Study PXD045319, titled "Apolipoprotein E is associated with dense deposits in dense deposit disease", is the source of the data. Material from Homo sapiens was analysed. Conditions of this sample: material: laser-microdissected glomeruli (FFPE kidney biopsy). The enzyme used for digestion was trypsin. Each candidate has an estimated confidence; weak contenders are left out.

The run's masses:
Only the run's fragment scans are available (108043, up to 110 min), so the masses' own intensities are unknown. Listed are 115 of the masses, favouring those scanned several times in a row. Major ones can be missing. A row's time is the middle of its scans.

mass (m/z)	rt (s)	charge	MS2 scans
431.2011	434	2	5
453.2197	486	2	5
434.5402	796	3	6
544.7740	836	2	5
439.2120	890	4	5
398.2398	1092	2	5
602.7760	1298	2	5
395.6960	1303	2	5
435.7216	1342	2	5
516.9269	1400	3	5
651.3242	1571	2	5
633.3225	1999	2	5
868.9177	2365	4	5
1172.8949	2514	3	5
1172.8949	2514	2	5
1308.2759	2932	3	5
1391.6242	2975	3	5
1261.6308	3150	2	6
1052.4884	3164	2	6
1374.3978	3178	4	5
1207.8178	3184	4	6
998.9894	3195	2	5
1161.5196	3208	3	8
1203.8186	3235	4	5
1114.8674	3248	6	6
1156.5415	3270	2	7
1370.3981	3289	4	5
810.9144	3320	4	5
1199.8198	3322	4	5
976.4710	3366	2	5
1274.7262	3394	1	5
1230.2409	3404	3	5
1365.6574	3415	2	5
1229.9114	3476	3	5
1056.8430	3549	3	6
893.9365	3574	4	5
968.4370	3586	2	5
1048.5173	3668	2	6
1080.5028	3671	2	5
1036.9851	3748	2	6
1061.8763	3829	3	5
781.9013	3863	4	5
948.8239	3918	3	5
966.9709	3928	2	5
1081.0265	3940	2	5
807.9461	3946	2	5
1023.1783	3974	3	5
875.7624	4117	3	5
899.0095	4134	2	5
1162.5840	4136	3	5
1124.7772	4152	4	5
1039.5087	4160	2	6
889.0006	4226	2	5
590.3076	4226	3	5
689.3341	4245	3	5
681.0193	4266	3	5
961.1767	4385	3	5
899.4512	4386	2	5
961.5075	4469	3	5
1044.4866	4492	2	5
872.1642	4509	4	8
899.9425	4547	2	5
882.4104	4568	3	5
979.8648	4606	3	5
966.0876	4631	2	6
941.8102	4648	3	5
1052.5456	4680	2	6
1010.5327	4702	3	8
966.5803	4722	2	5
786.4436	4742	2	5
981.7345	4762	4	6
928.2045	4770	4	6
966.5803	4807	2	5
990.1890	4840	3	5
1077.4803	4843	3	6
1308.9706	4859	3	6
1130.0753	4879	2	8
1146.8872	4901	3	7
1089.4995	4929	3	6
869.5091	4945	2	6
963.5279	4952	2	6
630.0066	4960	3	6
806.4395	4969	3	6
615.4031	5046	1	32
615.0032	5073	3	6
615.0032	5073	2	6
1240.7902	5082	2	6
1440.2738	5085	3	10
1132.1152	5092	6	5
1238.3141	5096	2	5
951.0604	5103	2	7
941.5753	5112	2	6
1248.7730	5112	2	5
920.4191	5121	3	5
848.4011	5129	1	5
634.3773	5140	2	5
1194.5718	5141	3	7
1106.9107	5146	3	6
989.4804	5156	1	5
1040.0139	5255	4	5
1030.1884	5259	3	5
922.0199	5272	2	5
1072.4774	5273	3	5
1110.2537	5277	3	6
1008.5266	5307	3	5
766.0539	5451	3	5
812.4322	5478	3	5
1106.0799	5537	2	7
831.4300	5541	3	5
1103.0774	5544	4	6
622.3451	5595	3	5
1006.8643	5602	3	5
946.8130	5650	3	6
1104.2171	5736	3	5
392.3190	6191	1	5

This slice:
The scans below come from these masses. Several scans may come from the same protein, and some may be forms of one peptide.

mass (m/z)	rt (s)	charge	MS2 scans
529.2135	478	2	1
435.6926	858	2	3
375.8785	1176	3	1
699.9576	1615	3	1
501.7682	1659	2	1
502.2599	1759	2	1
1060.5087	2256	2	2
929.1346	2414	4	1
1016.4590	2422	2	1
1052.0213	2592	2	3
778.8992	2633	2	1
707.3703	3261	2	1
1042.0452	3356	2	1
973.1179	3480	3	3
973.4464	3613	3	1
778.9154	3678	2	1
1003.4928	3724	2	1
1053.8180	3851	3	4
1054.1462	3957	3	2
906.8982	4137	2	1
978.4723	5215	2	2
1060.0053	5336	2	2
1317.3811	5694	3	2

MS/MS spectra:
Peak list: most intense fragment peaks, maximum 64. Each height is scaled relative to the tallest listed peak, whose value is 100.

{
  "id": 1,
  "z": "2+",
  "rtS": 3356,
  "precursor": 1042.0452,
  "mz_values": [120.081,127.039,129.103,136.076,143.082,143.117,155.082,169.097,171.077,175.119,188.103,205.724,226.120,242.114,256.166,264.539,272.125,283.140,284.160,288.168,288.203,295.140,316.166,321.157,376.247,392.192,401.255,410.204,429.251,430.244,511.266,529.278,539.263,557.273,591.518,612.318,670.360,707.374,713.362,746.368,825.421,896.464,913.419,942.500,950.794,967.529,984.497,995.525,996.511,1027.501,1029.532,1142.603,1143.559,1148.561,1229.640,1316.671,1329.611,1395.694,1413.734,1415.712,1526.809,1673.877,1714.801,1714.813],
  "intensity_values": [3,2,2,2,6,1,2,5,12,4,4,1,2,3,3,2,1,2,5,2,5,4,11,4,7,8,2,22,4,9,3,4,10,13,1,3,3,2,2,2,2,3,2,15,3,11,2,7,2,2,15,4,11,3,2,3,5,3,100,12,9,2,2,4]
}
Matched peaks: {"175.119": "y(1)+ +R", "430.244": "y(4)+ +PAS", "942.500": "y(9)+", "1029.532": "y(10)+ +S", "1142.603": "y(11)+ +L", "1229.640": "y(12)+ +S", "1316.671": "y(13)+ +S", "1413.734": "y(14)+ +P", "707.374": "y(14)++", "1526.809": "y(15)+ +L", "1673.877": "y(16)+ +F", "242.114": "b(3)+ +(+26)-GGT", "410.204": "b(5)+ +PA", "557.273": "b(6)+ +F", "670.360": "b(7)+ +L", "316.166": "y(3)-NH3+", "321.157": "b(4)-H2O+", "392.192": "b(5)-H2O+", "539.263": "b(6)-H2O+", "529.278": "a(6)+", "169.097": "internal PA", "226.120": "internal PQ", "272.125": "internal PSS", "429.251": "internal PAFL", "120.081": "imm. F"}
Suggested sequence: (+26)-GGTPAFLPSSLSPQSSLPASR
Reliability: 85%
Source protein: PDZ and LIM domain protein 2 (PDLIM2, Q96JY6)

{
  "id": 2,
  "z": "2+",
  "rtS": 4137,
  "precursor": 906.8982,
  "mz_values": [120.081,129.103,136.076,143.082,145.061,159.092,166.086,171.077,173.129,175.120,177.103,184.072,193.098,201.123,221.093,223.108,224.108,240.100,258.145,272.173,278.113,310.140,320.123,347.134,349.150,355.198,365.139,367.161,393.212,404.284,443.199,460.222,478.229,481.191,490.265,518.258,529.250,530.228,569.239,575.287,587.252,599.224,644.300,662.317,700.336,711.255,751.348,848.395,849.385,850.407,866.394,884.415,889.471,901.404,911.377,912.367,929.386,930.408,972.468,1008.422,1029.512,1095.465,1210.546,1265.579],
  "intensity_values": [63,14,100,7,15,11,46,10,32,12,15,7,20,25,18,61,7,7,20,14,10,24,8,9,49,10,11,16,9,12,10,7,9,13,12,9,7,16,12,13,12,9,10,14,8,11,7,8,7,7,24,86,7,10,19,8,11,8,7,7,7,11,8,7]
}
Matched peaks: {"166.086": "y(1)+ +F", "223.108": "y(2)+ +G", "310.140": "y(3)+ +S", "367.161": "y(4)+ +G", "530.228": "y(5)+ +Y", "587.252": "y(6)+ +G", "700.336": "y(7)+ +L", "884.415": "y(9)+ +PS", "201.123": "b(2)+ +SL", "258.145": "b(3)+ +G", "478.229": "b(5)+ +YG", "929.386": "b(9)+", "349.150": "y(4)-H2O+", "569.239": "y(6)-H2O+", "460.222": "b(5)-H2O+", "911.377": "b(9)-H2O+", "1008.422": "b(10)-H2O+", "1095.465": "b(11)-H2O+", "1265.579": "b(13)-H2O+", "173.129": "a(2)+", "145.061": "internal GS", "193.098": "internal GY-CO", "221.093": "internal GY", "278.113": "internal GYG", "355.198": "internal PSLG", "518.258": "internal PSLGY", "575.287": "internal PSLGYG", "120.081": "imm. F", "136.076": "imm. Y"}
Suggested sequence: SLGYGSC(cam)GFPSLGYGSGF
Reliability: 99%
Source protein: Keratin-associated protein 13-2 (KRTAP13-2, Q52LG2) (or a close relative), a common contaminant

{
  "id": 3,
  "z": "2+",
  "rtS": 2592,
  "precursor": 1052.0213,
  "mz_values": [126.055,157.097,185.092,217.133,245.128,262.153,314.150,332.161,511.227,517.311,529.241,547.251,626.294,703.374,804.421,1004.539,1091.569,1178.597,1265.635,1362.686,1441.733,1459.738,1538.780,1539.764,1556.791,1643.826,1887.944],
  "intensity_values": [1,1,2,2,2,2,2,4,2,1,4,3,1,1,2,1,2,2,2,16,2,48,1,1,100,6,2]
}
Matched peaks: {"262.153": "y(2)+ +SR", "517.311": "y(5)+ +AAI", "703.374": "y(7)+ +GE", "804.421": "y(8)+ +T", "1004.539": "y(10)+ +SL", "1091.569": "y(11)+ +S", "1178.597": "y(12)+ +S", "1265.635": "y(13)+ +S", "1362.686": "y(14)+ +P", "1459.738": "y(15)+ +P", "1556.791": "y(16)+ +P", "1643.826": "y(17)+ +S", "1887.944": "y(19)+ +PF", "547.251": "b(6)+", "1441.733": "y(15)-H2O+", "1538.780": "y(16)-H2O+", "1539.764": "y(16)-NH3+", "529.241": "b(6)-H2O+", "626.294": "b(7)-H2O+", "157.097": "internal SP-CO", "185.092": "internal SP", "217.133": "internal PF-CO", "245.128": "internal PF", "314.150": "internal SPF-H2O", "332.161": "internal SPF"}
Suggested sequence: AGSPFSPPPSSSSLTGEAAISR
Reliability: 99%
Source protein: PDZ and LIM domain protein 2 (PDLIM2, Q96JY6)

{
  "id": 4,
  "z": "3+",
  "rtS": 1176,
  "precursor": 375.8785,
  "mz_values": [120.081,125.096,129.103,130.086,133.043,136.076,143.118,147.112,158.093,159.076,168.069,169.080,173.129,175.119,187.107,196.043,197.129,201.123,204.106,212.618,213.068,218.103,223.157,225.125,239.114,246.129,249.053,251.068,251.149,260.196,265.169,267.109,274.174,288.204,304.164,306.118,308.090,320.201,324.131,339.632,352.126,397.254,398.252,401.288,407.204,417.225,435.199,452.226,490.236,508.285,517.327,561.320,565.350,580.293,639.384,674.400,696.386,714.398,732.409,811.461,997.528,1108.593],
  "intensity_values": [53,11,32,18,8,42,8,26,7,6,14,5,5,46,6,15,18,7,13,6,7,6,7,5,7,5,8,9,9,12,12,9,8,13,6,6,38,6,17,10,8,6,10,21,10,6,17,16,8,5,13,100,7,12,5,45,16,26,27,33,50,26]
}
Matched peaks: {"175.119": "y(1)+ +R", "288.204": "y(2)+ +I", "401.288": "y(3)+ +L", "561.320": "y(4)+ +C(cam)", "674.400": "y(5)+ +I", "811.461": "y(6)+ +H", "997.528": "y(8)+ +GE", "452.226": "b(4)+", "158.093": "y(1)-NH3+", "435.199": "b(4)-NH3+", "218.103": "b(4)-NH3++", "306.118": "internal GEH-H2O", "324.131": "internal GEH", "133.043": "imm. C(cam)"}
Suggested sequence: KGEHIC(cam)LIR
Reliability: 99%
Source protein: Vinexin (SORBS3, O60504)

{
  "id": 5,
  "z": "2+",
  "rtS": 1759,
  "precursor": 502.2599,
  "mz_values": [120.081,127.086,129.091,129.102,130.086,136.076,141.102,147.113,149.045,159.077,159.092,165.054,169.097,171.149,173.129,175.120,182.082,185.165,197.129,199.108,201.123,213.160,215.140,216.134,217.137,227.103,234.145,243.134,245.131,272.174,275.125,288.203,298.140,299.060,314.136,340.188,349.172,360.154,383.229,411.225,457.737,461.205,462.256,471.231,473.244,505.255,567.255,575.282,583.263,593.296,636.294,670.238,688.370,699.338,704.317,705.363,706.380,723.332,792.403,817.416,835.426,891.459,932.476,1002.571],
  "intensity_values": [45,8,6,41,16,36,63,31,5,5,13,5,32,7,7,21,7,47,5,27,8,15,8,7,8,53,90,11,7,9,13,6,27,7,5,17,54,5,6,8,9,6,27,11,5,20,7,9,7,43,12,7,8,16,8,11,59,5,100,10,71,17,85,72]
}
Matched peaks: {"147.113": "y(1)+ +K", "234.145": "y(2)+ +S", "349.172": "y(3)+ +N(deam)", "462.256": "y(4)+ +L", "593.296": "y(5)+ +M", "706.380": "y(6)+ +I", "835.426": "y(7)+ +E", "932.476": "y(8)+ +P", "169.097": "b(2)+ +AP", "298.140": "b(3)+ +E", "411.225": "b(4)+ +I", "129.102": "y(1)-H2O+", "130.086": "y(1)-NH3+", "216.134": "y(2)-H2O+", "575.282": "y(5)-H2O+", "688.370": "y(6)-H2O+", "817.416": "y(7)-H2O+", "457.737": "y(8)-H2O++", "141.102": "a(2)+", "383.229": "a(4)+", "199.108": "internal PE-CO", "215.140": "internal EI-CO", "217.137": "internal IM-CO", "227.103": "internal PE", "243.134": "internal EI", "245.131": "internal IM", "340.188": "internal PEI", "471.231": "internal PEIM", "473.244": "internal IMLN(deam)", "699.338": "internal PEIMLN(deam)"}
Suggested sequence: APEIMLN(deam)SK
Reliability: 99%
Source protein: Mitogen-activated protein kinase 1 (MAPK1, P28482) (or a close relative)

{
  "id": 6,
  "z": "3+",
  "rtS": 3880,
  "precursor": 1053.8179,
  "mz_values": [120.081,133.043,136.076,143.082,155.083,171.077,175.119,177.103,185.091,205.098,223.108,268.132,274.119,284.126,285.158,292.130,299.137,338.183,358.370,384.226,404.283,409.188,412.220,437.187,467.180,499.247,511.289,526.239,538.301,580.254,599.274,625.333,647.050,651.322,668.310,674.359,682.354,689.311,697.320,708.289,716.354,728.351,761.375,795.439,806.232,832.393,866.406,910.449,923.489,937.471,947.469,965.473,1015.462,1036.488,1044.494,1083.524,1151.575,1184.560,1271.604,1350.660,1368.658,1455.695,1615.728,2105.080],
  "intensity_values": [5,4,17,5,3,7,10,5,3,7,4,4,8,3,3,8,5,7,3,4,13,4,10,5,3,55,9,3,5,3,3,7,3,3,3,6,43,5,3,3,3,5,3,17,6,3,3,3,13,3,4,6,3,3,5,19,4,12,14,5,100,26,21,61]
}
Matched peaks: {"175.119": "y(1)+ +R", "338.183": "y(2)+ +Y", "538.301": "y(4)+ +SL", "625.333": "y(5)+ +S", "682.354": "y(6)+ +G", "795.439": "y(7)+ +L", "923.489": "y(8)+ +Q", "1083.524": "y(9)+ +C(cam)", "1271.604": "y(11)+ +ST", "1368.658": "y(12)+ +P", "1455.695": "y(13)+ +S", "728.351": "y(13)++", "1615.728": "y(14)+ +C(cam)", "205.098": "b(2)+ +GF", "292.130": "b(3)+ +S", "866.406": "b(8)+", "965.473": "b(9)+ +V", "1350.660": "y(12)-H2O+", "274.119": "b(3)-H2O+", "437.187": "b(4)-H2O+", "947.469": "b(9)-H2O+", "177.103": "a(2)+", "185.091": "internal PS", "299.137": "internal PSN", "412.220": "internal PSNL", "467.180": "internal YSTD", "511.289": "internal PSNLV", "120.081": "imm. F", "133.043": "imm. C(cam)", "136.076": "imm. Y"}
Suggested sequence: GFSYPSNLVYSTDLC(cam)SPSTC(cam)QLGSSLYR
Reliability: 99%
Source protein: Keratin-associated protein 13-2 (KRTAP13-2, Q52LG2) (or a close relative), a common contaminant

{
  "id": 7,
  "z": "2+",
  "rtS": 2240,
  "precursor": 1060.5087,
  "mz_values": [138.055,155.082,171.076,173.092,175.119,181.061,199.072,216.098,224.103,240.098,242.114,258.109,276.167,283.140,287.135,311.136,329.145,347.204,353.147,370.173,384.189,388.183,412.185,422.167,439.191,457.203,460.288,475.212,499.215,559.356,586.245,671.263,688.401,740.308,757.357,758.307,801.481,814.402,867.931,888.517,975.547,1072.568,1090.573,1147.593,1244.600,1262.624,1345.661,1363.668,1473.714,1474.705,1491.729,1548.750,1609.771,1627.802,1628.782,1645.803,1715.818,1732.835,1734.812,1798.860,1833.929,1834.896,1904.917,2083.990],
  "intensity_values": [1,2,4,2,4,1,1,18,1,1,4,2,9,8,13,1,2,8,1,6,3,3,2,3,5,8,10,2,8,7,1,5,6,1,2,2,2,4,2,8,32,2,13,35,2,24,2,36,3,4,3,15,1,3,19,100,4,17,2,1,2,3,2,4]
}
Matched peaks: {"175.119": "y(1)+ +R", "276.167": "y(2)+ +T", "347.204": "y(3)+ +A", "460.288": "y(4)+ +L", "559.356": "y(5)+ +V", "688.401": "y(6)+ +E", "801.481": "y(7)+ +L", "888.517": "y(8)+ +S", "975.547": "y(9)+ +S", "1090.573": "y(10)+ +D", "1147.593": "y(11)+ +G", "1262.624": "y(12)+ +N(deam)", "1363.668": "y(13)+ +T", "1491.729": "y(14)+ +Q", "1548.750": "y(15)+ +G", "1645.803": "y(16)+ +P", "1732.835": "y(17)+ +S", "1904.917": "y(19)+ +AT", "216.098": "b(2)+ +SQ", "287.135": "b(3)+ +A", "388.183": "b(4)+ +T", "475.212": "b(5)+ +S", "1072.568": "y(10)-H2O+", "1345.661": "y(13)-H2O+", "1473.714": "y(14)-H2O+", "1474.705": "y(14)-NH3+", "1627.802": "y(16)-H2O+", "1628.782": "y(16)-NH3+", "814.402": "y(16)-H2O++", "1715.818": "y(17)-NH3+", "199.072": "b(2)-NH3+", "370.173": "b(4)-H2O+", "457.203": "b(5)-H2O+", "155.082": "internal PG", "173.092": "internal AT", "224.103": "internal SPG-H2O", "242.114": "internal SPG", "283.140": "internal PGQ", "384.189": "internal PGQT", "499.215": "internal PGQTN(deam)"}
Suggested sequence: SQATSPGQTN(deam)GDSSLEVLATR
Reliability: 99%
Source protein: PDZ and LIM domain protein 2 (PDLIM2, Q96JY6)

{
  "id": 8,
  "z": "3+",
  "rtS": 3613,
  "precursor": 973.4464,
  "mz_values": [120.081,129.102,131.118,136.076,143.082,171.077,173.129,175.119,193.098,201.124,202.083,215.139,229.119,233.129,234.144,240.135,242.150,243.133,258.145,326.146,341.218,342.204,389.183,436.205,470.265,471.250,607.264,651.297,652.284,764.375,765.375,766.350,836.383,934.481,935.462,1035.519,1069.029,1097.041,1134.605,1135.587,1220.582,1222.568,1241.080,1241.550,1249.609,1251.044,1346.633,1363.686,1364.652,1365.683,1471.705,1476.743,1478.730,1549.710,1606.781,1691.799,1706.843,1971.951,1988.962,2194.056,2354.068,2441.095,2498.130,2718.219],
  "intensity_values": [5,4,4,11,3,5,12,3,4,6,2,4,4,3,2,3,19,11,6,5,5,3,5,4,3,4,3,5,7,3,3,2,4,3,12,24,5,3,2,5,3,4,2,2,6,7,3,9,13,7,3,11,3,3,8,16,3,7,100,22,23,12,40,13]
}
Matched peaks: no assignments
Suggested sequence: unassigned

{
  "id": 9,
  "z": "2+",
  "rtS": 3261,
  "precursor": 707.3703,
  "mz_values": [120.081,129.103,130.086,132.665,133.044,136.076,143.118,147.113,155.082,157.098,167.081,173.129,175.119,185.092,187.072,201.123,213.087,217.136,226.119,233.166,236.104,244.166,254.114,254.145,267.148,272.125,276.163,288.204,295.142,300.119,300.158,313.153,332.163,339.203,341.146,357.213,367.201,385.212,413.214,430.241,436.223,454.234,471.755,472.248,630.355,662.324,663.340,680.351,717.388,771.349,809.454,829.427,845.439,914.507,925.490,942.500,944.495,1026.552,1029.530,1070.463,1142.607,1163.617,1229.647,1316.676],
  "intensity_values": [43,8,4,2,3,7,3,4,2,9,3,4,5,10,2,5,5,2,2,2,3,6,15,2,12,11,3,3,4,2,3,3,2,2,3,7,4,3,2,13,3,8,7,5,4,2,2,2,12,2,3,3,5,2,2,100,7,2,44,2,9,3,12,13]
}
Relative to scan 1, the neutral mass is about 669.35 Da lighter. Shared peaks include scan 1's y(1)+, y(4)+, y(9)+, y(10)+, y(11)+, y(12)+ and y(13)+.
Matched peaks: {"175.119": "y(1)+ +R", "430.241": "y(4)+ +PAS", "630.355": "y(6)+ +SL", "717.388": "y(7)+ +S", "845.439": "y(8)+ +Q", "942.500": "y(9)+ +P", "471.755": "y(9)++", "1029.530": "y(10)+ +S", "1142.607": "y(11)+ +L", "1229.647": "y(12)+ +S", "1316.676": "y(13)+ +S", "185.092": "b(2)+ +PS", "272.125": "b(3)+ +S", "385.212": "b(4)+ +L", "413.214": "y(4)-NH3+", "167.081": "b(2)-H2O+", "254.114": "b(3)-H2O+", "367.201": "b(4)-H2O+", "454.234": "b(5)-H2O+", "157.098": "a(2)+", "357.213": "a(4)+", "173.129": "internal SL-CO", "201.123": "internal SL", "226.119": "internal PQ", "295.142": "internal SPQ-H2O", "313.153": "internal SPQ"}
Suggested sequence: PSSLSPQSSLPASR
Reliability: 99%
Source protein: PDZ and LIM domain protein 2 (PDLIM2, Q96JY6)

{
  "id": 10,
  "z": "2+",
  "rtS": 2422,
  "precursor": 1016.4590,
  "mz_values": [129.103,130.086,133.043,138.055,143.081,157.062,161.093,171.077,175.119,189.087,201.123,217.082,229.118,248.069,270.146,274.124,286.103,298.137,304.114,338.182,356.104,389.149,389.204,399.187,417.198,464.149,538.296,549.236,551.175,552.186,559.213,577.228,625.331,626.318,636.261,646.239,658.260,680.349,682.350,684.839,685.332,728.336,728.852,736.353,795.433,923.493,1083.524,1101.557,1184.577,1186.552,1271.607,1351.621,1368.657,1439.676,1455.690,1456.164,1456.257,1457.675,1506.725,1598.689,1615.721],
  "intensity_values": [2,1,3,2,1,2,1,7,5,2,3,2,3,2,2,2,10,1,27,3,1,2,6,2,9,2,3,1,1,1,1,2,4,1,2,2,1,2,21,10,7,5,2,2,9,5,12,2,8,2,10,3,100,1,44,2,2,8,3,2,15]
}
Relative to scan 6, this peptide measures about 1127.53 Da lighter. The peaks in common include that scan's y(6)+, y(7)+, y(8)+, y(9)+, y(11)+, y(12)+, y(13)+ and y(14)+.
Matched peaks: {"175.119": "y(1)+ +R", "338.182": "y(2)+ +Y", "538.296": "y(4)+ +SL", "625.331": "y(5)+ +S", "682.350": "y(6)+ +G", "795.433": "y(7)+ +L", "923.493": "y(8)+ +Q", "1083.524": "y(9)+ +C(cam)", "1184.577": "y(10)+ +T", "1271.607": "y(11)+ +S", "1368.657": "y(12)+ +P", "684.839": "y(12)++", "1455.690": "y(13)+ +S", "1615.721": "y(14)+ +C(cam)", "189.087": "b(2)+ +ST", "304.114": "b(3)+ +D", "417.198": "b(4)+ +L", "577.228": "b(5)+ +C(cam)", "1351.621": "y(12)-NH3+", "1598.689": "y(14)-NH3+", "171.077": "b(2)-H2O+", "286.103": "b(3)-H2O+", "399.187": "b(4)-H2O+", "559.213": "b(5)-H2O+", "161.093": "a(2)+", "389.204": "a(4)+", "549.236": "a(5)+", "201.123": "internal SL", "217.082": "internal TD", "229.118": "internal DL", "248.069": "internal C(cam)S", "274.124": "internal LC(cam)", "389.149": "internal DLC(cam)", "133.043": "imm. C(cam)"}
Suggested sequence: STDLC(cam)SPSTC(cam)QLGSSLYR
Reliability: 99%
Source protein: Keratin-associated protein 13-2 (KRTAP13-2, Q52LG2) (or a close relative), a common contaminant

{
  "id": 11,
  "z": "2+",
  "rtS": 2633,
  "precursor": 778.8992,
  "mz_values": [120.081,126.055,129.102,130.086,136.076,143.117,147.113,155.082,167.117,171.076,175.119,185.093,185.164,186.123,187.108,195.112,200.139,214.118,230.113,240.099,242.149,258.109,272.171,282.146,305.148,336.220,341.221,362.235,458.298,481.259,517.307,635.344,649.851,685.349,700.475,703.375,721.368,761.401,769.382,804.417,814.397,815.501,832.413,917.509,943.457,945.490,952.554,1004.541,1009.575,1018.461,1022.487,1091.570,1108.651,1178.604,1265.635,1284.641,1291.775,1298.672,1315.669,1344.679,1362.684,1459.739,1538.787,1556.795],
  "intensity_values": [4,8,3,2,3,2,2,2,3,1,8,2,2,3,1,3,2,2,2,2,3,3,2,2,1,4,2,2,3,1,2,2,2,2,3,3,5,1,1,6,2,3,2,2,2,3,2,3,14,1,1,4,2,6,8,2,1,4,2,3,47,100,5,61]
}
Relative to scan 3, this peptide measures about 546.24 Da lighter. The peaks in common include that scan's y(7)+, y(8)+, y(10)+, y(11)+, y(12)+, y(13)+, y(14)+ and y(15)+.
Matched peaks: {"175.119": "y(1)+ +R", "517.307": "y(5)+", "703.375": "y(7)+ +GE", "804.417": "y(8)+ +T", "917.509": "y(9)+ +L", "1004.541": "y(10)+ +S", "1091.570": "y(11)+ +S", "1178.604": "y(12)+ +S", "1265.635": "y(13)+ +S", "1362.684": "y(14)+ +P", "1459.739": "y(15)+ +P", "195.112": "b(2)+ +PP", "1344.679": "y(14)-H2O+", "721.368": "y(15)-H2O++", "1022.487": "b(11)-H2O+", "167.117": "a(2)+", "1556.795": "p+", "185.093": "internal PS", "240.099": "internal GEA-H2O", "258.109": "internal GEA", "282.146": "internal PPS"}
Suggested sequence: PPPSSSSLTGEAAISR
Reliability: 99%
Source protein: PDZ and LIM domain protein 2 (PDLIM2, Q96JY6)

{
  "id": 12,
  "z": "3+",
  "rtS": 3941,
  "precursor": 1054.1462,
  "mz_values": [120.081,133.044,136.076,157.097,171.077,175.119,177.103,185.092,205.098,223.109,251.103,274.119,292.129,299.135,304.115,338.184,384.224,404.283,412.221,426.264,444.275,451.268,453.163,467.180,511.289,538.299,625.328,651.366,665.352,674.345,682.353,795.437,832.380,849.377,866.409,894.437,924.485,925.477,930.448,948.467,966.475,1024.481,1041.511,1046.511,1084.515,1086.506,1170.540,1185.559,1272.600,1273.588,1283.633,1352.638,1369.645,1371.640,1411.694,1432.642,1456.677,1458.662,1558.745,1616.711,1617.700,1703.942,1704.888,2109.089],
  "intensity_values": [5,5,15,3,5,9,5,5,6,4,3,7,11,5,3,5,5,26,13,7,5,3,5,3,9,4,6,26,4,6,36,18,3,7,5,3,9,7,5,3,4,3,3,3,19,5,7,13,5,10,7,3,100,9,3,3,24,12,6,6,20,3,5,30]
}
Compared with scan 6, this peptide measures about 0.98 Da heavier. Shared peaks include that scan's b(3)+, b(8)+, y(1)+, y(2)+, y(4)+, y(5)+, y(6)+ and y(7)+. Shifted by that mass: scan 6's y(8)+ to 924.485, y(9)+ to 1084.515, y(11)+ to 1272.600, y(12)+ to 1369.645, y(13)+ to 1456.677.
Matched peaks: {"175.119": "y(1)+ +R", "338.184": "y(2)+ +Y", "451.268": "y(3)+ +L", "538.299": "y(4)+ +S", "625.328": "y(5)+ +S", "682.353": "y(6)+ +G", "795.437": "y(7)+ +L", "924.485": "y(8)+ +Q(deam)", "1084.515": "y(9)+ +C(cam)", "1185.559": "y(10)+ +T", "1272.600": "y(11)+ +S", "1369.645": "y(12)+ +P", "1456.677": "y(13)+ +S", "1616.711": "y(14)+ +C(cam)", "205.098": "b(2)+ +GF", "292.129": "b(3)+ +S", "866.409": "b(8)+", "274.119": "b(3)-H2O+", "849.377": "b(8)-NH3+", "177.103": "a(2)+", "157.097": "internal PS-CO", "185.092": "internal PS", "223.109": "internal SY-CO", "251.103": "internal SY", "299.135": "internal PSN", "304.115": "internal STD", "412.221": "internal PSNL", "467.180": "internal YSTD", "511.289": "internal PSNLV", "120.081": "imm. F", "133.044": "imm. C(cam)", "136.076": "imm. Y"}
Suggested sequence: GFSYPSNLVYSTDLC(cam)SPSTC(cam)Q(deam)LGSSLYR
Reliability: 99%
Source protein: Keratin-associated protein 13-2 (KRTAP13-2, Q52LG2) (or a close relative), a common contaminant

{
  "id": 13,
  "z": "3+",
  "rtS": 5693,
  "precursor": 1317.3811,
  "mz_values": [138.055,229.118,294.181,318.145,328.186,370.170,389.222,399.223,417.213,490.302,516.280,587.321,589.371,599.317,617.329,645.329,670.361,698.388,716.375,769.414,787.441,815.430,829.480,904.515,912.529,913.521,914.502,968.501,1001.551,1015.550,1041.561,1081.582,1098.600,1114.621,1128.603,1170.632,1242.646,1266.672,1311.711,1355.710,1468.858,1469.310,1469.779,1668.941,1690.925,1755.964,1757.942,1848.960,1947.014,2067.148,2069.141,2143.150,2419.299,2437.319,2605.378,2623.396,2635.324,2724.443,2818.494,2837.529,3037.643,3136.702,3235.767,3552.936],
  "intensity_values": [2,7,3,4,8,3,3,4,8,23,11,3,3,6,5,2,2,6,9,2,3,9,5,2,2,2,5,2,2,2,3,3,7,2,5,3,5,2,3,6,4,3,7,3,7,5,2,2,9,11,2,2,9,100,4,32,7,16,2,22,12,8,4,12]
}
Matched peaks: {"294.181": "y(2)+ +FK", "490.302": "y(4)+ +PV", "589.371": "y(5)+ +V", "904.515": "y(8)+ +TDV", "1041.561": "y(9)+ +H", "1128.603": "y(10)+ +S", "1242.646": "y(11)+ +N", "1668.941": "y(15)+", "1755.964": "y(16)+ +S", "2067.148": "y(19)+ +PTL", "1311.711": "y(24)++", "229.118": "b(2)+ +VE", "328.186": "b(3)+ +V", "399.223": "b(4)+ +A", "815.430": "b(8)+", "914.502": "b(9)+ +V", "1015.550": "b(10)+ +T", "1114.621": "b(11)+ +V", "2419.299": "y(23)-NH3+", "2605.378": "y(24)-NH3+", "2818.494": "y(26)-H2O+", "1690.925": "y(31)-NH3++", "318.145": "internal PGY", "370.170": "internal PGTN", "417.213": "internal PGYV", "516.280": "internal PGYVV", "617.329": "internal PGYVVT"}
Suggested sequence: VEVAPGYVVTVLTWPGTNPTLSSILLNSHTDVVPVFK
Reliability: 99%
Source protein: Aminoacylase-1 (ACY1, Q03154)

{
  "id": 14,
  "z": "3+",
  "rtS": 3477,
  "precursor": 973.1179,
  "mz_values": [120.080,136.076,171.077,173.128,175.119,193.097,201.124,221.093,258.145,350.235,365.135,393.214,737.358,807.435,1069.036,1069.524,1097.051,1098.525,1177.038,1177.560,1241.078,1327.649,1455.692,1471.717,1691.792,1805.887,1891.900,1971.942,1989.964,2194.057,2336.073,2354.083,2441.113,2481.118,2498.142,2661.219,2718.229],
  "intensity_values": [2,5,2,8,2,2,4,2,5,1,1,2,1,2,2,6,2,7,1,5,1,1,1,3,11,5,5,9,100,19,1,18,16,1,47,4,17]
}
Relative to scan 2, this peptide measures about 1104.55 Da heavier. Recurring here: scan 2's b(2)+ and b(3)+. Moved by the same mass: that scan's y(2)+ to 1327.649 (y(11)+ here), y(4)+ to 1471.717 (y(13)+ here), y(6)+ to 1691.792 (y(15)+ here).
Matched peaks: {"175.119": "y(1)+ +R", "807.435": "y(7)+", "1327.649": "y(11)+", "1471.717": "y(13)+ +GS", "1691.792": "y(15)+ +GY", "1891.900": "y(17)+ +SL", "1097.051": "y(20)++ +GFP", "1177.038": "y(21)++ +C(cam)", "201.124": "b(2)+ +SL", "258.145": "b(3)+ +G", "1971.942": "y(18)-NH3+", "2336.073": "y(21)-NH3+", "173.128": "a(2)+", "120.080": "imm. F", "136.076": "imm. Y"}
Suggested sequence: SLGYGSC(cam)GFPSLGYGSGFC(cam)RPTYLASR
Reliability: 90%
Source protein: Keratin-associated protein 13-2 (KRTAP13-2, Q52LG2) (or a close relative), a common contaminant

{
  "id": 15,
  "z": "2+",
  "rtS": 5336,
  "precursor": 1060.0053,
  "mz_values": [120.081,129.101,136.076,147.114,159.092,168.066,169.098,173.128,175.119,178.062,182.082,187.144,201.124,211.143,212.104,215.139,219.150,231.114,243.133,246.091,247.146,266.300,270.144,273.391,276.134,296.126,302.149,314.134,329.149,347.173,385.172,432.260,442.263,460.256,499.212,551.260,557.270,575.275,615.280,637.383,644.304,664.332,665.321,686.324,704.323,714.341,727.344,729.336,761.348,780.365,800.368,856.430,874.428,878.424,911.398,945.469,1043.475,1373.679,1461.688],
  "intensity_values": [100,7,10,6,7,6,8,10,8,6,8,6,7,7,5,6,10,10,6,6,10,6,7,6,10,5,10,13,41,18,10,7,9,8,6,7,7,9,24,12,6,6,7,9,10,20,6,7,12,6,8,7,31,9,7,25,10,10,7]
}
Matched peaks: {"182.082": "y(1)+ +Y", "329.149": "y(2)+ +F", "276.134": "b(3)+ +AGF", "347.173": "b(4)+ +A", "460.256": "b(5)+ +L", "575.275": "b(6)+ +D", "704.323": "b(7)+ +E", "761.348": "b(8)+ +G", "874.428": "b(9)+ +I", "945.469": "b(10)+ +A", "557.270": "b(6)-H2O+", "686.324": "b(7)-H2O+", "856.430": "b(9)-H2O+", "432.260": "a(5)+", "173.128": "internal TV-CO", "201.124": "internal TV", "212.104": "internal NP", "219.150": "internal VF-CO", "247.146": "internal VF", "296.126": "internal PTD-H2O", "314.134": "internal PTD", "385.172": "internal PTDA", "120.081": "imm. F", "136.076": "imm. Y"}
Suggested sequence: AGFALDEGIANPTDAFTVFY
Reliability: 99%
Source protein: Aminoacylase-1 (ACY1, Q03154)

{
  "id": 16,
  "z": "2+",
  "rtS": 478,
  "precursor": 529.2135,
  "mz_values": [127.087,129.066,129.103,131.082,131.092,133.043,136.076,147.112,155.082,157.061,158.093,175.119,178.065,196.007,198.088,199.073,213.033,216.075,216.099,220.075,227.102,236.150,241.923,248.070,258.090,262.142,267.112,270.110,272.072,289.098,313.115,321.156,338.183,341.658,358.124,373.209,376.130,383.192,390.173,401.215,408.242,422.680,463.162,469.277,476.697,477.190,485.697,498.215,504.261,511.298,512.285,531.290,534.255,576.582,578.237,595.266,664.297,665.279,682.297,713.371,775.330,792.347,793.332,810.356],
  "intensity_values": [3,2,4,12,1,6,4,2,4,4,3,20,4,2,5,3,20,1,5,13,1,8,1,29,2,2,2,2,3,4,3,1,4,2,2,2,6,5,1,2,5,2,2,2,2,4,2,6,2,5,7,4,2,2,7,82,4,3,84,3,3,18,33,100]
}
Matched peaks: {"175.119": "y(1)+ +R", "338.183": "y(2)+ +Y", "498.215": "y(3)+ +C(cam)", "595.266": "y(4)+ +P", "682.297": "y(5)+ +S", "810.356": "y(6)+ +Q", "485.697": "y(7)++ +C(cam)", "248.070": "b(2)+ +SC(cam)", "376.130": "b(3)+ +Q", "463.162": "b(4)+ +S", "158.093": "y(1)-NH3+", "321.156": "y(2)-NH3+", "578.237": "y(4)-NH3+", "665.279": "y(5)-NH3+", "792.347": "y(6)-H2O+", "793.332": "y(6)-NH3+", "476.697": "y(7)-H2O++", "220.075": "a(2)+", "198.088": "internal QS-H2O", "216.099": "internal QS", "258.090": "internal PC(cam)", "289.098": "internal C(cam)Q", "133.043": "imm. C(cam)", "136.076": "imm. Y"}
Suggested sequence: SC(cam)QSPC(cam)YR
Reliability: 99%
Source protein: Keratin-associated protein 13-2 (KRTAP13-2, Q52LG2) (or a close relative), a common contaminant

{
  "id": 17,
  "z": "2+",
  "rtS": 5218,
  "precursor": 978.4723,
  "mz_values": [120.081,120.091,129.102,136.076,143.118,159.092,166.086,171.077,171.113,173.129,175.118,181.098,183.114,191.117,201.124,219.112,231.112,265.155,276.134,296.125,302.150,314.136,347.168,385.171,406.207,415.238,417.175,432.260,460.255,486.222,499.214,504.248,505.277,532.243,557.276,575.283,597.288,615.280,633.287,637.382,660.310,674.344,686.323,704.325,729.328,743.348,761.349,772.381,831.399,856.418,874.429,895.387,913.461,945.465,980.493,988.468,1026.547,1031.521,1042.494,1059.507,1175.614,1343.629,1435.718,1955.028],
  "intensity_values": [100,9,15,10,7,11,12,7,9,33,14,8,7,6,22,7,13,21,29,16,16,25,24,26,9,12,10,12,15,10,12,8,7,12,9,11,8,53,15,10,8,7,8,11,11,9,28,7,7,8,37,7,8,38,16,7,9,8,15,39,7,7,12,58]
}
Relative to scan 15, the neutral mass is about 163.07 Da lighter. Recurring here: scan 15's b(3)+, b(4)+, b(5)+, b(6)+, b(7)+, b(8)+, b(9)+ and b(10)+. Moved by the same mass: that scan's y(2)+ to 166.086 (y(1)+ here).
Matched peaks: {"166.086": "y(1)+ +F", "265.155": "y(2)+ +V", "276.134": "b(3)+ +AGF", "347.168": "b(4)+ +A", "460.255": "b(5)+ +L", "575.283": "b(6)+ +D", "704.325": "b(7)+ +E", "761.349": "b(8)+ +G", "874.429": "b(9)+ +I", "945.465": "b(10)+ +A", "1059.507": "b(11)+ +N", "557.276": "b(6)-H2O+", "856.418": "b(9)-H2O+", "1042.494": "b(11)-NH3+", "432.260": "a(5)+", "1031.521": "a(11)+", "296.125": "internal PTD-H2O", "314.136": "internal PTD", "385.171": "internal PTDA", "532.243": "internal PTDAF", "633.287": "internal PTDAFT", "120.081": "imm. F"}
Suggested sequence: AGFALDEGIANPTDAFTVF
Reliability: 99%
Source protein: Aminoacylase-1 (ACY1, Q03154)

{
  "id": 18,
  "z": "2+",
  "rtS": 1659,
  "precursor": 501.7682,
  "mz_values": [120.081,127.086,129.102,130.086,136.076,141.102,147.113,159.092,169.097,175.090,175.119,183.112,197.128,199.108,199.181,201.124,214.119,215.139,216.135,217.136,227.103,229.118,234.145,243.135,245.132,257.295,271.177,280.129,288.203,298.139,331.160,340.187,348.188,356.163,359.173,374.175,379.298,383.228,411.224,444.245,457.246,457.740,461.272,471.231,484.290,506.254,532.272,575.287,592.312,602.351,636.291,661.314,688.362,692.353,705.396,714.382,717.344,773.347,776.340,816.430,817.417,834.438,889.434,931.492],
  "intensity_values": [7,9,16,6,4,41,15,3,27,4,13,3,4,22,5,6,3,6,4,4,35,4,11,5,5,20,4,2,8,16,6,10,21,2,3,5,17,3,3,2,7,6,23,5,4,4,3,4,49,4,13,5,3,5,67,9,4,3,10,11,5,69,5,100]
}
Against scan 5, the neutral mass is about 0.98 Da lighter. Recurring here: that scan's b(2)+, b(3)+, b(4)+, y(1)+ and y(2)+. Moved by the same mass: scan 5's y(3)+ to 348.188, y(4)+ to 461.272, y(5)+ to 592.312, y(6)+ to 705.396, y(7)+ to 834.438.
Matched peaks: {"147.113": "y(1)+ +K", "234.145": "y(2)+ +S", "348.188": "y(3)+ +N", "461.272": "y(4)+ +L", "592.312": "y(5)+ +M", "705.396": "y(6)+ +I", "834.438": "y(7)+ +E", "931.492": "y(8)+ +P", "169.097": "b(2)+ +AP", "298.139": "b(3)+ +E", "411.224": "b(4)+ +I", "129.102": "y(1)-H2O+", "130.086": "y(1)-NH3+", "216.135": "y(2)-H2O+", "331.160": "y(3)-NH3+", "444.245": "y(4)-NH3+", "575.287": "y(5)-NH3+", "816.430": "y(7)-H2O+", "817.417": "y(7)-NH3+", "457.246": "y(8)-H2O++", "457.740": "y(8)-NH3++", "280.129": "b(3)-H2O+", "141.102": "a(2)+", "383.228": "a(4)+", "199.108": "internal PE-CO", "215.139": "internal EI-CO", "217.136": "internal IM-CO", "227.103": "internal PE", "243.135": "internal EI", "245.132": "internal IM", "340.187": "internal PEI", "356.163": "internal EIM-H2O", "359.173": "internal MLN", "374.175": "internal EIM"}
Suggested sequence: APEIMLNSK
Reliability: 99%
Source protein: Mitogen-activated protein kinase 1 (MAPK1, P28482) (or a close relative)

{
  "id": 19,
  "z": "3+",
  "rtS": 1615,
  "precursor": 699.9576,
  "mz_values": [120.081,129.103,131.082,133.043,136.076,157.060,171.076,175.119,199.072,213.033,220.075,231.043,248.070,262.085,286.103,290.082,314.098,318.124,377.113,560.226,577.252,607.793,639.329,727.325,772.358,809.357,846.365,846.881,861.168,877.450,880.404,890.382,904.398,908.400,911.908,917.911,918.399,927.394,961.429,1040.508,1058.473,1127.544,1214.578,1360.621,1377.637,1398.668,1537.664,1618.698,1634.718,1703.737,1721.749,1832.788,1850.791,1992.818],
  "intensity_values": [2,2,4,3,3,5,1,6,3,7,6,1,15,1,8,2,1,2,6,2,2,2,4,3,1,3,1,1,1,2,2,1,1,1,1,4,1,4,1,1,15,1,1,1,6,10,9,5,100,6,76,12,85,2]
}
Relative to scan 16, this peptide measures about 1040.44 Da heavier. Shared peaks include scan 16's b(2)+ and y(1)+. Moved by the same mass: scan 16's y(6)+ to 1850.791 (y(15)+ here).
Matched peaks: {"175.119": "y(1)+ +R", "727.325": "y(6)+", "890.382": "y(7)+ +Y", "961.429": "y(8)+ +A", "1058.473": "y(9)+ +P", "1214.578": "y(10)+ +R", "607.793": "y(10)++", "1377.637": "y(11)+ +Y", "1537.664": "y(12)+ +C(cam)", "1634.718": "y(13)+ +P", "1721.749": "y(14)+ +S", "1850.791": "y(15)+ +Q(deam)", "248.070": "b(2)+ +SC(cam)", "377.113": "b(3)+ +Q(deam)", "318.124": "y(2)-NH3+", "1360.621": "y(11)-NH3+", "809.357": "y(13)-NH3++", "1703.737": "y(14)-H2O+", "1832.788": "y(15)-H2O+", "1992.818": "y(16)-H2O+", "560.226": "b(9)-H2O++", "220.075": "a(2)+", "262.085": "internal C(cam)Q(deam)-CO", "290.082": "internal C(cam)Q(deam)", "577.252": "internal PC(cam)YR", "120.081": "imm. F", "133.043": "imm. C(cam)", "136.076": "imm. Y"}
Suggested sequence: SC(cam)Q(deam)SPC(cam)YRPAYGSTFC(cam)R
Reliability: 99%
Source protein: Keratin-associated protein 13-2 (KRTAP13-2, Q52LG2) (or a close relative), a common contaminant

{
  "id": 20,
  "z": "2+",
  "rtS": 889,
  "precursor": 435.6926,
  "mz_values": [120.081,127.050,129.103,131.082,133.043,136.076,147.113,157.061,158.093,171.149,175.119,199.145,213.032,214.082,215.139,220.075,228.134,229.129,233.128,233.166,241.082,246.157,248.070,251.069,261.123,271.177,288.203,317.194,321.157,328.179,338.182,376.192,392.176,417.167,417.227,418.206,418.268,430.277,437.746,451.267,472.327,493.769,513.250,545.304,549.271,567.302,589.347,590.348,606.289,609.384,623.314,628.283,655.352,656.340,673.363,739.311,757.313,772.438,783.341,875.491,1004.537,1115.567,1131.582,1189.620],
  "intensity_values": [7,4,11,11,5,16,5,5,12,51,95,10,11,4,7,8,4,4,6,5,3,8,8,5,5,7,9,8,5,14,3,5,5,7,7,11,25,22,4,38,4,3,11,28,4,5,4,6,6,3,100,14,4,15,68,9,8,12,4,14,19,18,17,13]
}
Matched peaks: {"175.119": "y(1)+ +R", "288.203": "y(2)+ +L", "451.267": "y(3)+ +Y", "623.314": "y(5)+ +GD", "783.341": "y(6)+ +C(cam)", "392.176": "y(6)++", "248.070": "b(2)+ +SC(cam)", "158.093": "y(1)-NH3+", "271.177": "y(2)-NH3+", "549.271": "y(4)-NH3+", "606.289": "y(5)-NH3+", "220.075": "a(2)+", "133.043": "imm. C(cam)", "136.076": "imm. Y"}
Suggested sequence: SC(cam)GDYLR
Reliability: 99%
Source protein: Keratin-associated protein 13-2 (KRTAP13-2, Q52LG2) (or a close relative), a common contaminant
Looks chimeric with: VVQDLAAR/2 at m/z 436.25, with b(2)+ 199.145, y(2)+ 246.157, y(3)+ 317.194, y(4)+ 430.277, y(5)+ 545.304, y(6)+ 673.363

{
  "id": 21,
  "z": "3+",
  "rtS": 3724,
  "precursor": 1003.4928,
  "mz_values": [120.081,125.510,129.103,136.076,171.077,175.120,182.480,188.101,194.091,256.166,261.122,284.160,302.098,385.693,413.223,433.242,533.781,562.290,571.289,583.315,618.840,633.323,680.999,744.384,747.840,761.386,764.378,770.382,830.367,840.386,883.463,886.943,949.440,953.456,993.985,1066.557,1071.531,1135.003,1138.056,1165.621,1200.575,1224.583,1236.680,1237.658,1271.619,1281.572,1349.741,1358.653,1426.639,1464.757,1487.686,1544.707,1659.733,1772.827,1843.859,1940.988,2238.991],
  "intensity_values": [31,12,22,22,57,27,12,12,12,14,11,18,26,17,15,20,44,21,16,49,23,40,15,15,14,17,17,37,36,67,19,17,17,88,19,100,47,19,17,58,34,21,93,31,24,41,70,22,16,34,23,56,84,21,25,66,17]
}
Matched peaks: {"433.242": "y(4)+", "562.290": "y(5)+ +E", "633.323": "y(6)+ +A", "770.382": "y(7)+ +H", "385.693": "y(7)++", "883.463": "y(8)+ +L", "1071.531": "y(10)+ +GM", "1200.575": "y(11)+ +E", "1271.619": "y(12)+ +A", "1358.653": "y(13)+ +S", "1487.686": "y(14)+ +E", "1544.707": "y(15)+ +G", "1659.733": "y(16)+ +N(deam)", "830.367": "y(16)++", "1772.827": "y(17)+ +I", "1843.859": "y(18)+ +A", "302.098": "b(3)+ +DAD", "571.289": "b(5)+ +LR", "840.386": "b(8)+ +PGD", "953.456": "b(9)+ +I", "1066.557": "b(10)+ +I", "533.781": "b(10)++", "1165.621": "b(11)+ +V", "583.315": "b(11)++", "1236.680": "b(12)+ +A", "618.840": "b(12)++", "1349.741": "b(13)+ +I", "1464.757": "b(14)+ +N(deam)", "761.386": "b(15)++ +G", "129.103": "y(1)-H2O+"}
Suggested sequence: DADLRPGDIIVAIN(deam)GESAEGMLHAEAQSK
Reliability: 98%
Source protein: PDZ and LIM domain protein 2 (PDLIM2, Q96JY6)

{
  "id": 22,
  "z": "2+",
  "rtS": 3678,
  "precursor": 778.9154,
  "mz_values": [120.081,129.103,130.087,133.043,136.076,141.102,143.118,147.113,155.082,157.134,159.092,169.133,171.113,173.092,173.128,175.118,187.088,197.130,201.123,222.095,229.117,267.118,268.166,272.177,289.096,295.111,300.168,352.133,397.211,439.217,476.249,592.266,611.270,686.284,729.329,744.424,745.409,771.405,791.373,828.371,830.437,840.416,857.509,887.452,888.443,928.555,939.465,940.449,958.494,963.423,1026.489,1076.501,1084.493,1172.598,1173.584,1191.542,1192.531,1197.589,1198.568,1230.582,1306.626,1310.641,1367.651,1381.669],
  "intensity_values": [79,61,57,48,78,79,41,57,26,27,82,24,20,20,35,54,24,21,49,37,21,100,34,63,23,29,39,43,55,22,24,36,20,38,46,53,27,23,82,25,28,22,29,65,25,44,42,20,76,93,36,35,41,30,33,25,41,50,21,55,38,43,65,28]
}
Matched peaks: {"175.118": "y(1)+ +R", "830.437": "y(7)+", "887.452": "y(8)+ +G", "958.494": "y(9)+ +A", "1172.598": "y(11)+ +DV", "268.166": "b(3)-H2O+", "157.134": "a(2)+", "120.081": "imm. F", "159.092": "imm. W"}
Suggested sequence: ALTVDVAGPAPWGFR
Reliability: 90%
Source protein: PDZ and LIM domain protein 2 (PDLIM2, Q96JY6)
Looks chimeric with: LWLDNTENDLNQGDDHGFSPLHWAC(cam)R/4 at m/z 778.35, with y(4)+ 592.266, y(5)+ 729.329, y(7)+ 939.465, y(10)+ 1230.582, y(11)+ 1367.651

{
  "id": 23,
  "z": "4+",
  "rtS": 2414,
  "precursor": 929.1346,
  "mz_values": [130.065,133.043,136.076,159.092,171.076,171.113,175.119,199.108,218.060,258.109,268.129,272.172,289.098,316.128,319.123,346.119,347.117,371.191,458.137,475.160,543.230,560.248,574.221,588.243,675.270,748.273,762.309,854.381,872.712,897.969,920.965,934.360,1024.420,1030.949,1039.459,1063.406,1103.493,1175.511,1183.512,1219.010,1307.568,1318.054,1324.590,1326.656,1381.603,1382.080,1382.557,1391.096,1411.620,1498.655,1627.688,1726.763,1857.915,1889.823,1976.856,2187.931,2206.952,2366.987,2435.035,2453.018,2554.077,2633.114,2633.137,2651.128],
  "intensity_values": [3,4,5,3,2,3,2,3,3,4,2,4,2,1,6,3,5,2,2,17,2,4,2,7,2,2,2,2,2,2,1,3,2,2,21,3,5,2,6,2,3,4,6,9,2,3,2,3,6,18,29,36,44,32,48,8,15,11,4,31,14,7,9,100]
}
Matched peaks: {"175.119": "y(1)+ +R", "272.172": "y(2)+ +P", "1324.590": "y(10)+", "1411.620": "y(11)+ +S", "1498.655": "y(12)+ +S", "1627.688": "y(13)+ +E", "543.230": "y(13)+++", "1726.763": "y(14)+ +V", "1889.823": "y(15)+ +Y", "1976.856": "y(16)+ +S", "1039.459": "y(17)++ +T", "1103.493": "y(18)++ +Q", "1183.512": "y(19)++ +C(cam)", "2453.018": "y(20)+ +S", "2554.077": "y(21)+ +T", "2651.128": "y(22)+ +P", "218.060": "b(2)+ +GC(cam)", "346.119": "b(3)+ +Q", "475.160": "b(4)+ +E", "588.243": "b(5)+ +I", "748.273": "b(6)+ +C(cam)", "934.360": "b(7)+ +W", "1063.406": "b(8)+ +E", "1307.568": "y(10)-NH3+", "1030.949": "y(17)-NH3++", "2187.931": "y(18)-H2O+", "2435.035": "y(20)-H2O+", "2633.114": "y(22)-H2O+", "1381.603": "y(23)-H2O++", "1382.080": "y(23)-NH3++", "458.137": "b(4)-NH3+", "560.248": "a(5)+", "171.113": "internal PT-CO", "199.108": "internal PT", "258.109": "internal QE", "289.098": "internal C(cam)Q", "316.128": "internal WE", "319.123": "internal C(cam)W-CO", "347.117": "internal C(cam)W", "371.191": "internal QEI", "133.043": "imm. C(cam)", "136.076": "imm. Y", "159.092": "imm. W"}
Suggested sequence: GC(cam)QEIC(cam)WEPTSC(cam)QTSYVESSPC(cam)QTSC(cam)YRPR
Reliability: 99%
Source protein: Keratin-associated protein 13-2 (KRTAP13-2, Q52LG2) (or a close relative), a common contaminant

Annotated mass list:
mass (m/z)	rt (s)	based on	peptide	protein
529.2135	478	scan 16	SC(cam)QSPC(cam)YR	KRTAP13-2 (or a close relative), a contaminant
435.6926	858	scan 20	SC(cam)GDYLR	KRTAP13-2 (or a close relative), a contaminant
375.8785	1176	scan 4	KGEHIC(cam)LIR	SORBS3
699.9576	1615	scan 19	SC(cam)Q(deam)SPC(cam)YRPAYGSTFC(cam)R	KRTAP13-2 (or a close relative), a contaminant
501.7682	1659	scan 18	APEIMLNSK	MAPK1 (or a close relative)
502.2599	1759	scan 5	APEIMLN(deam)SK	MAPK1 (or a close relative)
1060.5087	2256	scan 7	SQATSPGQTN(deam)GDSSLEVLATR	PDLIM2
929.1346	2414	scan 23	GC(cam)QEIC(cam)WEPTSC(cam)QTSYVESSPC(cam)QTSC(cam)YRPR	KRTAP13-2 (or a close relative), a contaminant
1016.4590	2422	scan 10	STDLC(cam)SPSTC(cam)QLGSSLYR	KRTAP13-2 (or a close relative), a contaminant
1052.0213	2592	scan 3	AGSPFSPPPSSSSLTGEAAISR	PDLIM2
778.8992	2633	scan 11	PPPSSSSLTGEAAISR	PDLIM2
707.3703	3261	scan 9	PSSLSPQSSLPASR	PDLIM2
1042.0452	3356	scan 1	(+26)-GGTPAFLPSSLSPQSSLPASR	PDLIM2
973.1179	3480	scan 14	SLGYGSC(cam)GFPSLGYGSGFC(cam)RPTYLASR	KRTAP13-2 (or a close relative), a contaminant
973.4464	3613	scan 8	unassigned	-
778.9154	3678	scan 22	ALTVDVAGPAPWGFR	PDLIM2
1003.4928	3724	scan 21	DADLRPGDIIVAIN(deam)GESAEGMLHAEAQSK	PDLIM2
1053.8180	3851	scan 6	GFSYPSNLVYSTDLC(cam)SPSTC(cam)QLGSSLYR	KRTAP13-2 (or a close relative), a contaminant
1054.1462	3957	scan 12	GFSYPSNLVYSTDLC(cam)SPSTC(cam)Q(deam)LGSSLYR	KRTAP13-2 (or a close relative), a contaminant
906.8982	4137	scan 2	SLGYGSC(cam)GFPSLGYGSGF	KRTAP13-2 (or a close relative), a contaminant
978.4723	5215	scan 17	AGFALDEGIANPTDAFTVF	ACY1
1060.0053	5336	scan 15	AGFALDEGIANPTDAFTVFY	ACY1
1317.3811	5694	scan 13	VEVAPGYVVTVLTWPGTNPTLSSILLNSHTDVVPVFK	ACY1

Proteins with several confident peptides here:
- Scans 1, 3, 7, 9, 11, 21 and 22: 7 peptides of PDZ and LIM domain protein 2 (PDLIM2, Q96JY6). These scans cover residues 2-16, 40-68, 83-103, 132-153 and 255-275 of its 352 residues.
- Scans 2, 6, 10, 12, 14, 16, 19, 20 and 23: 8 peptides of Keratin-associated protein 13-2 (KRTAP13-2, Q52LG2), a common contaminant. These scans cover residues 14-20, 27-84 and 129-172 of its 175 residues. 1 of the peptides could also come from a close relative.
- Scans 13, 15 and 17: 3 peptides of Aminoacylase-1 (ACY1, Q03154). These scans cover residues 52-88 and 169-188 of its 408 residues.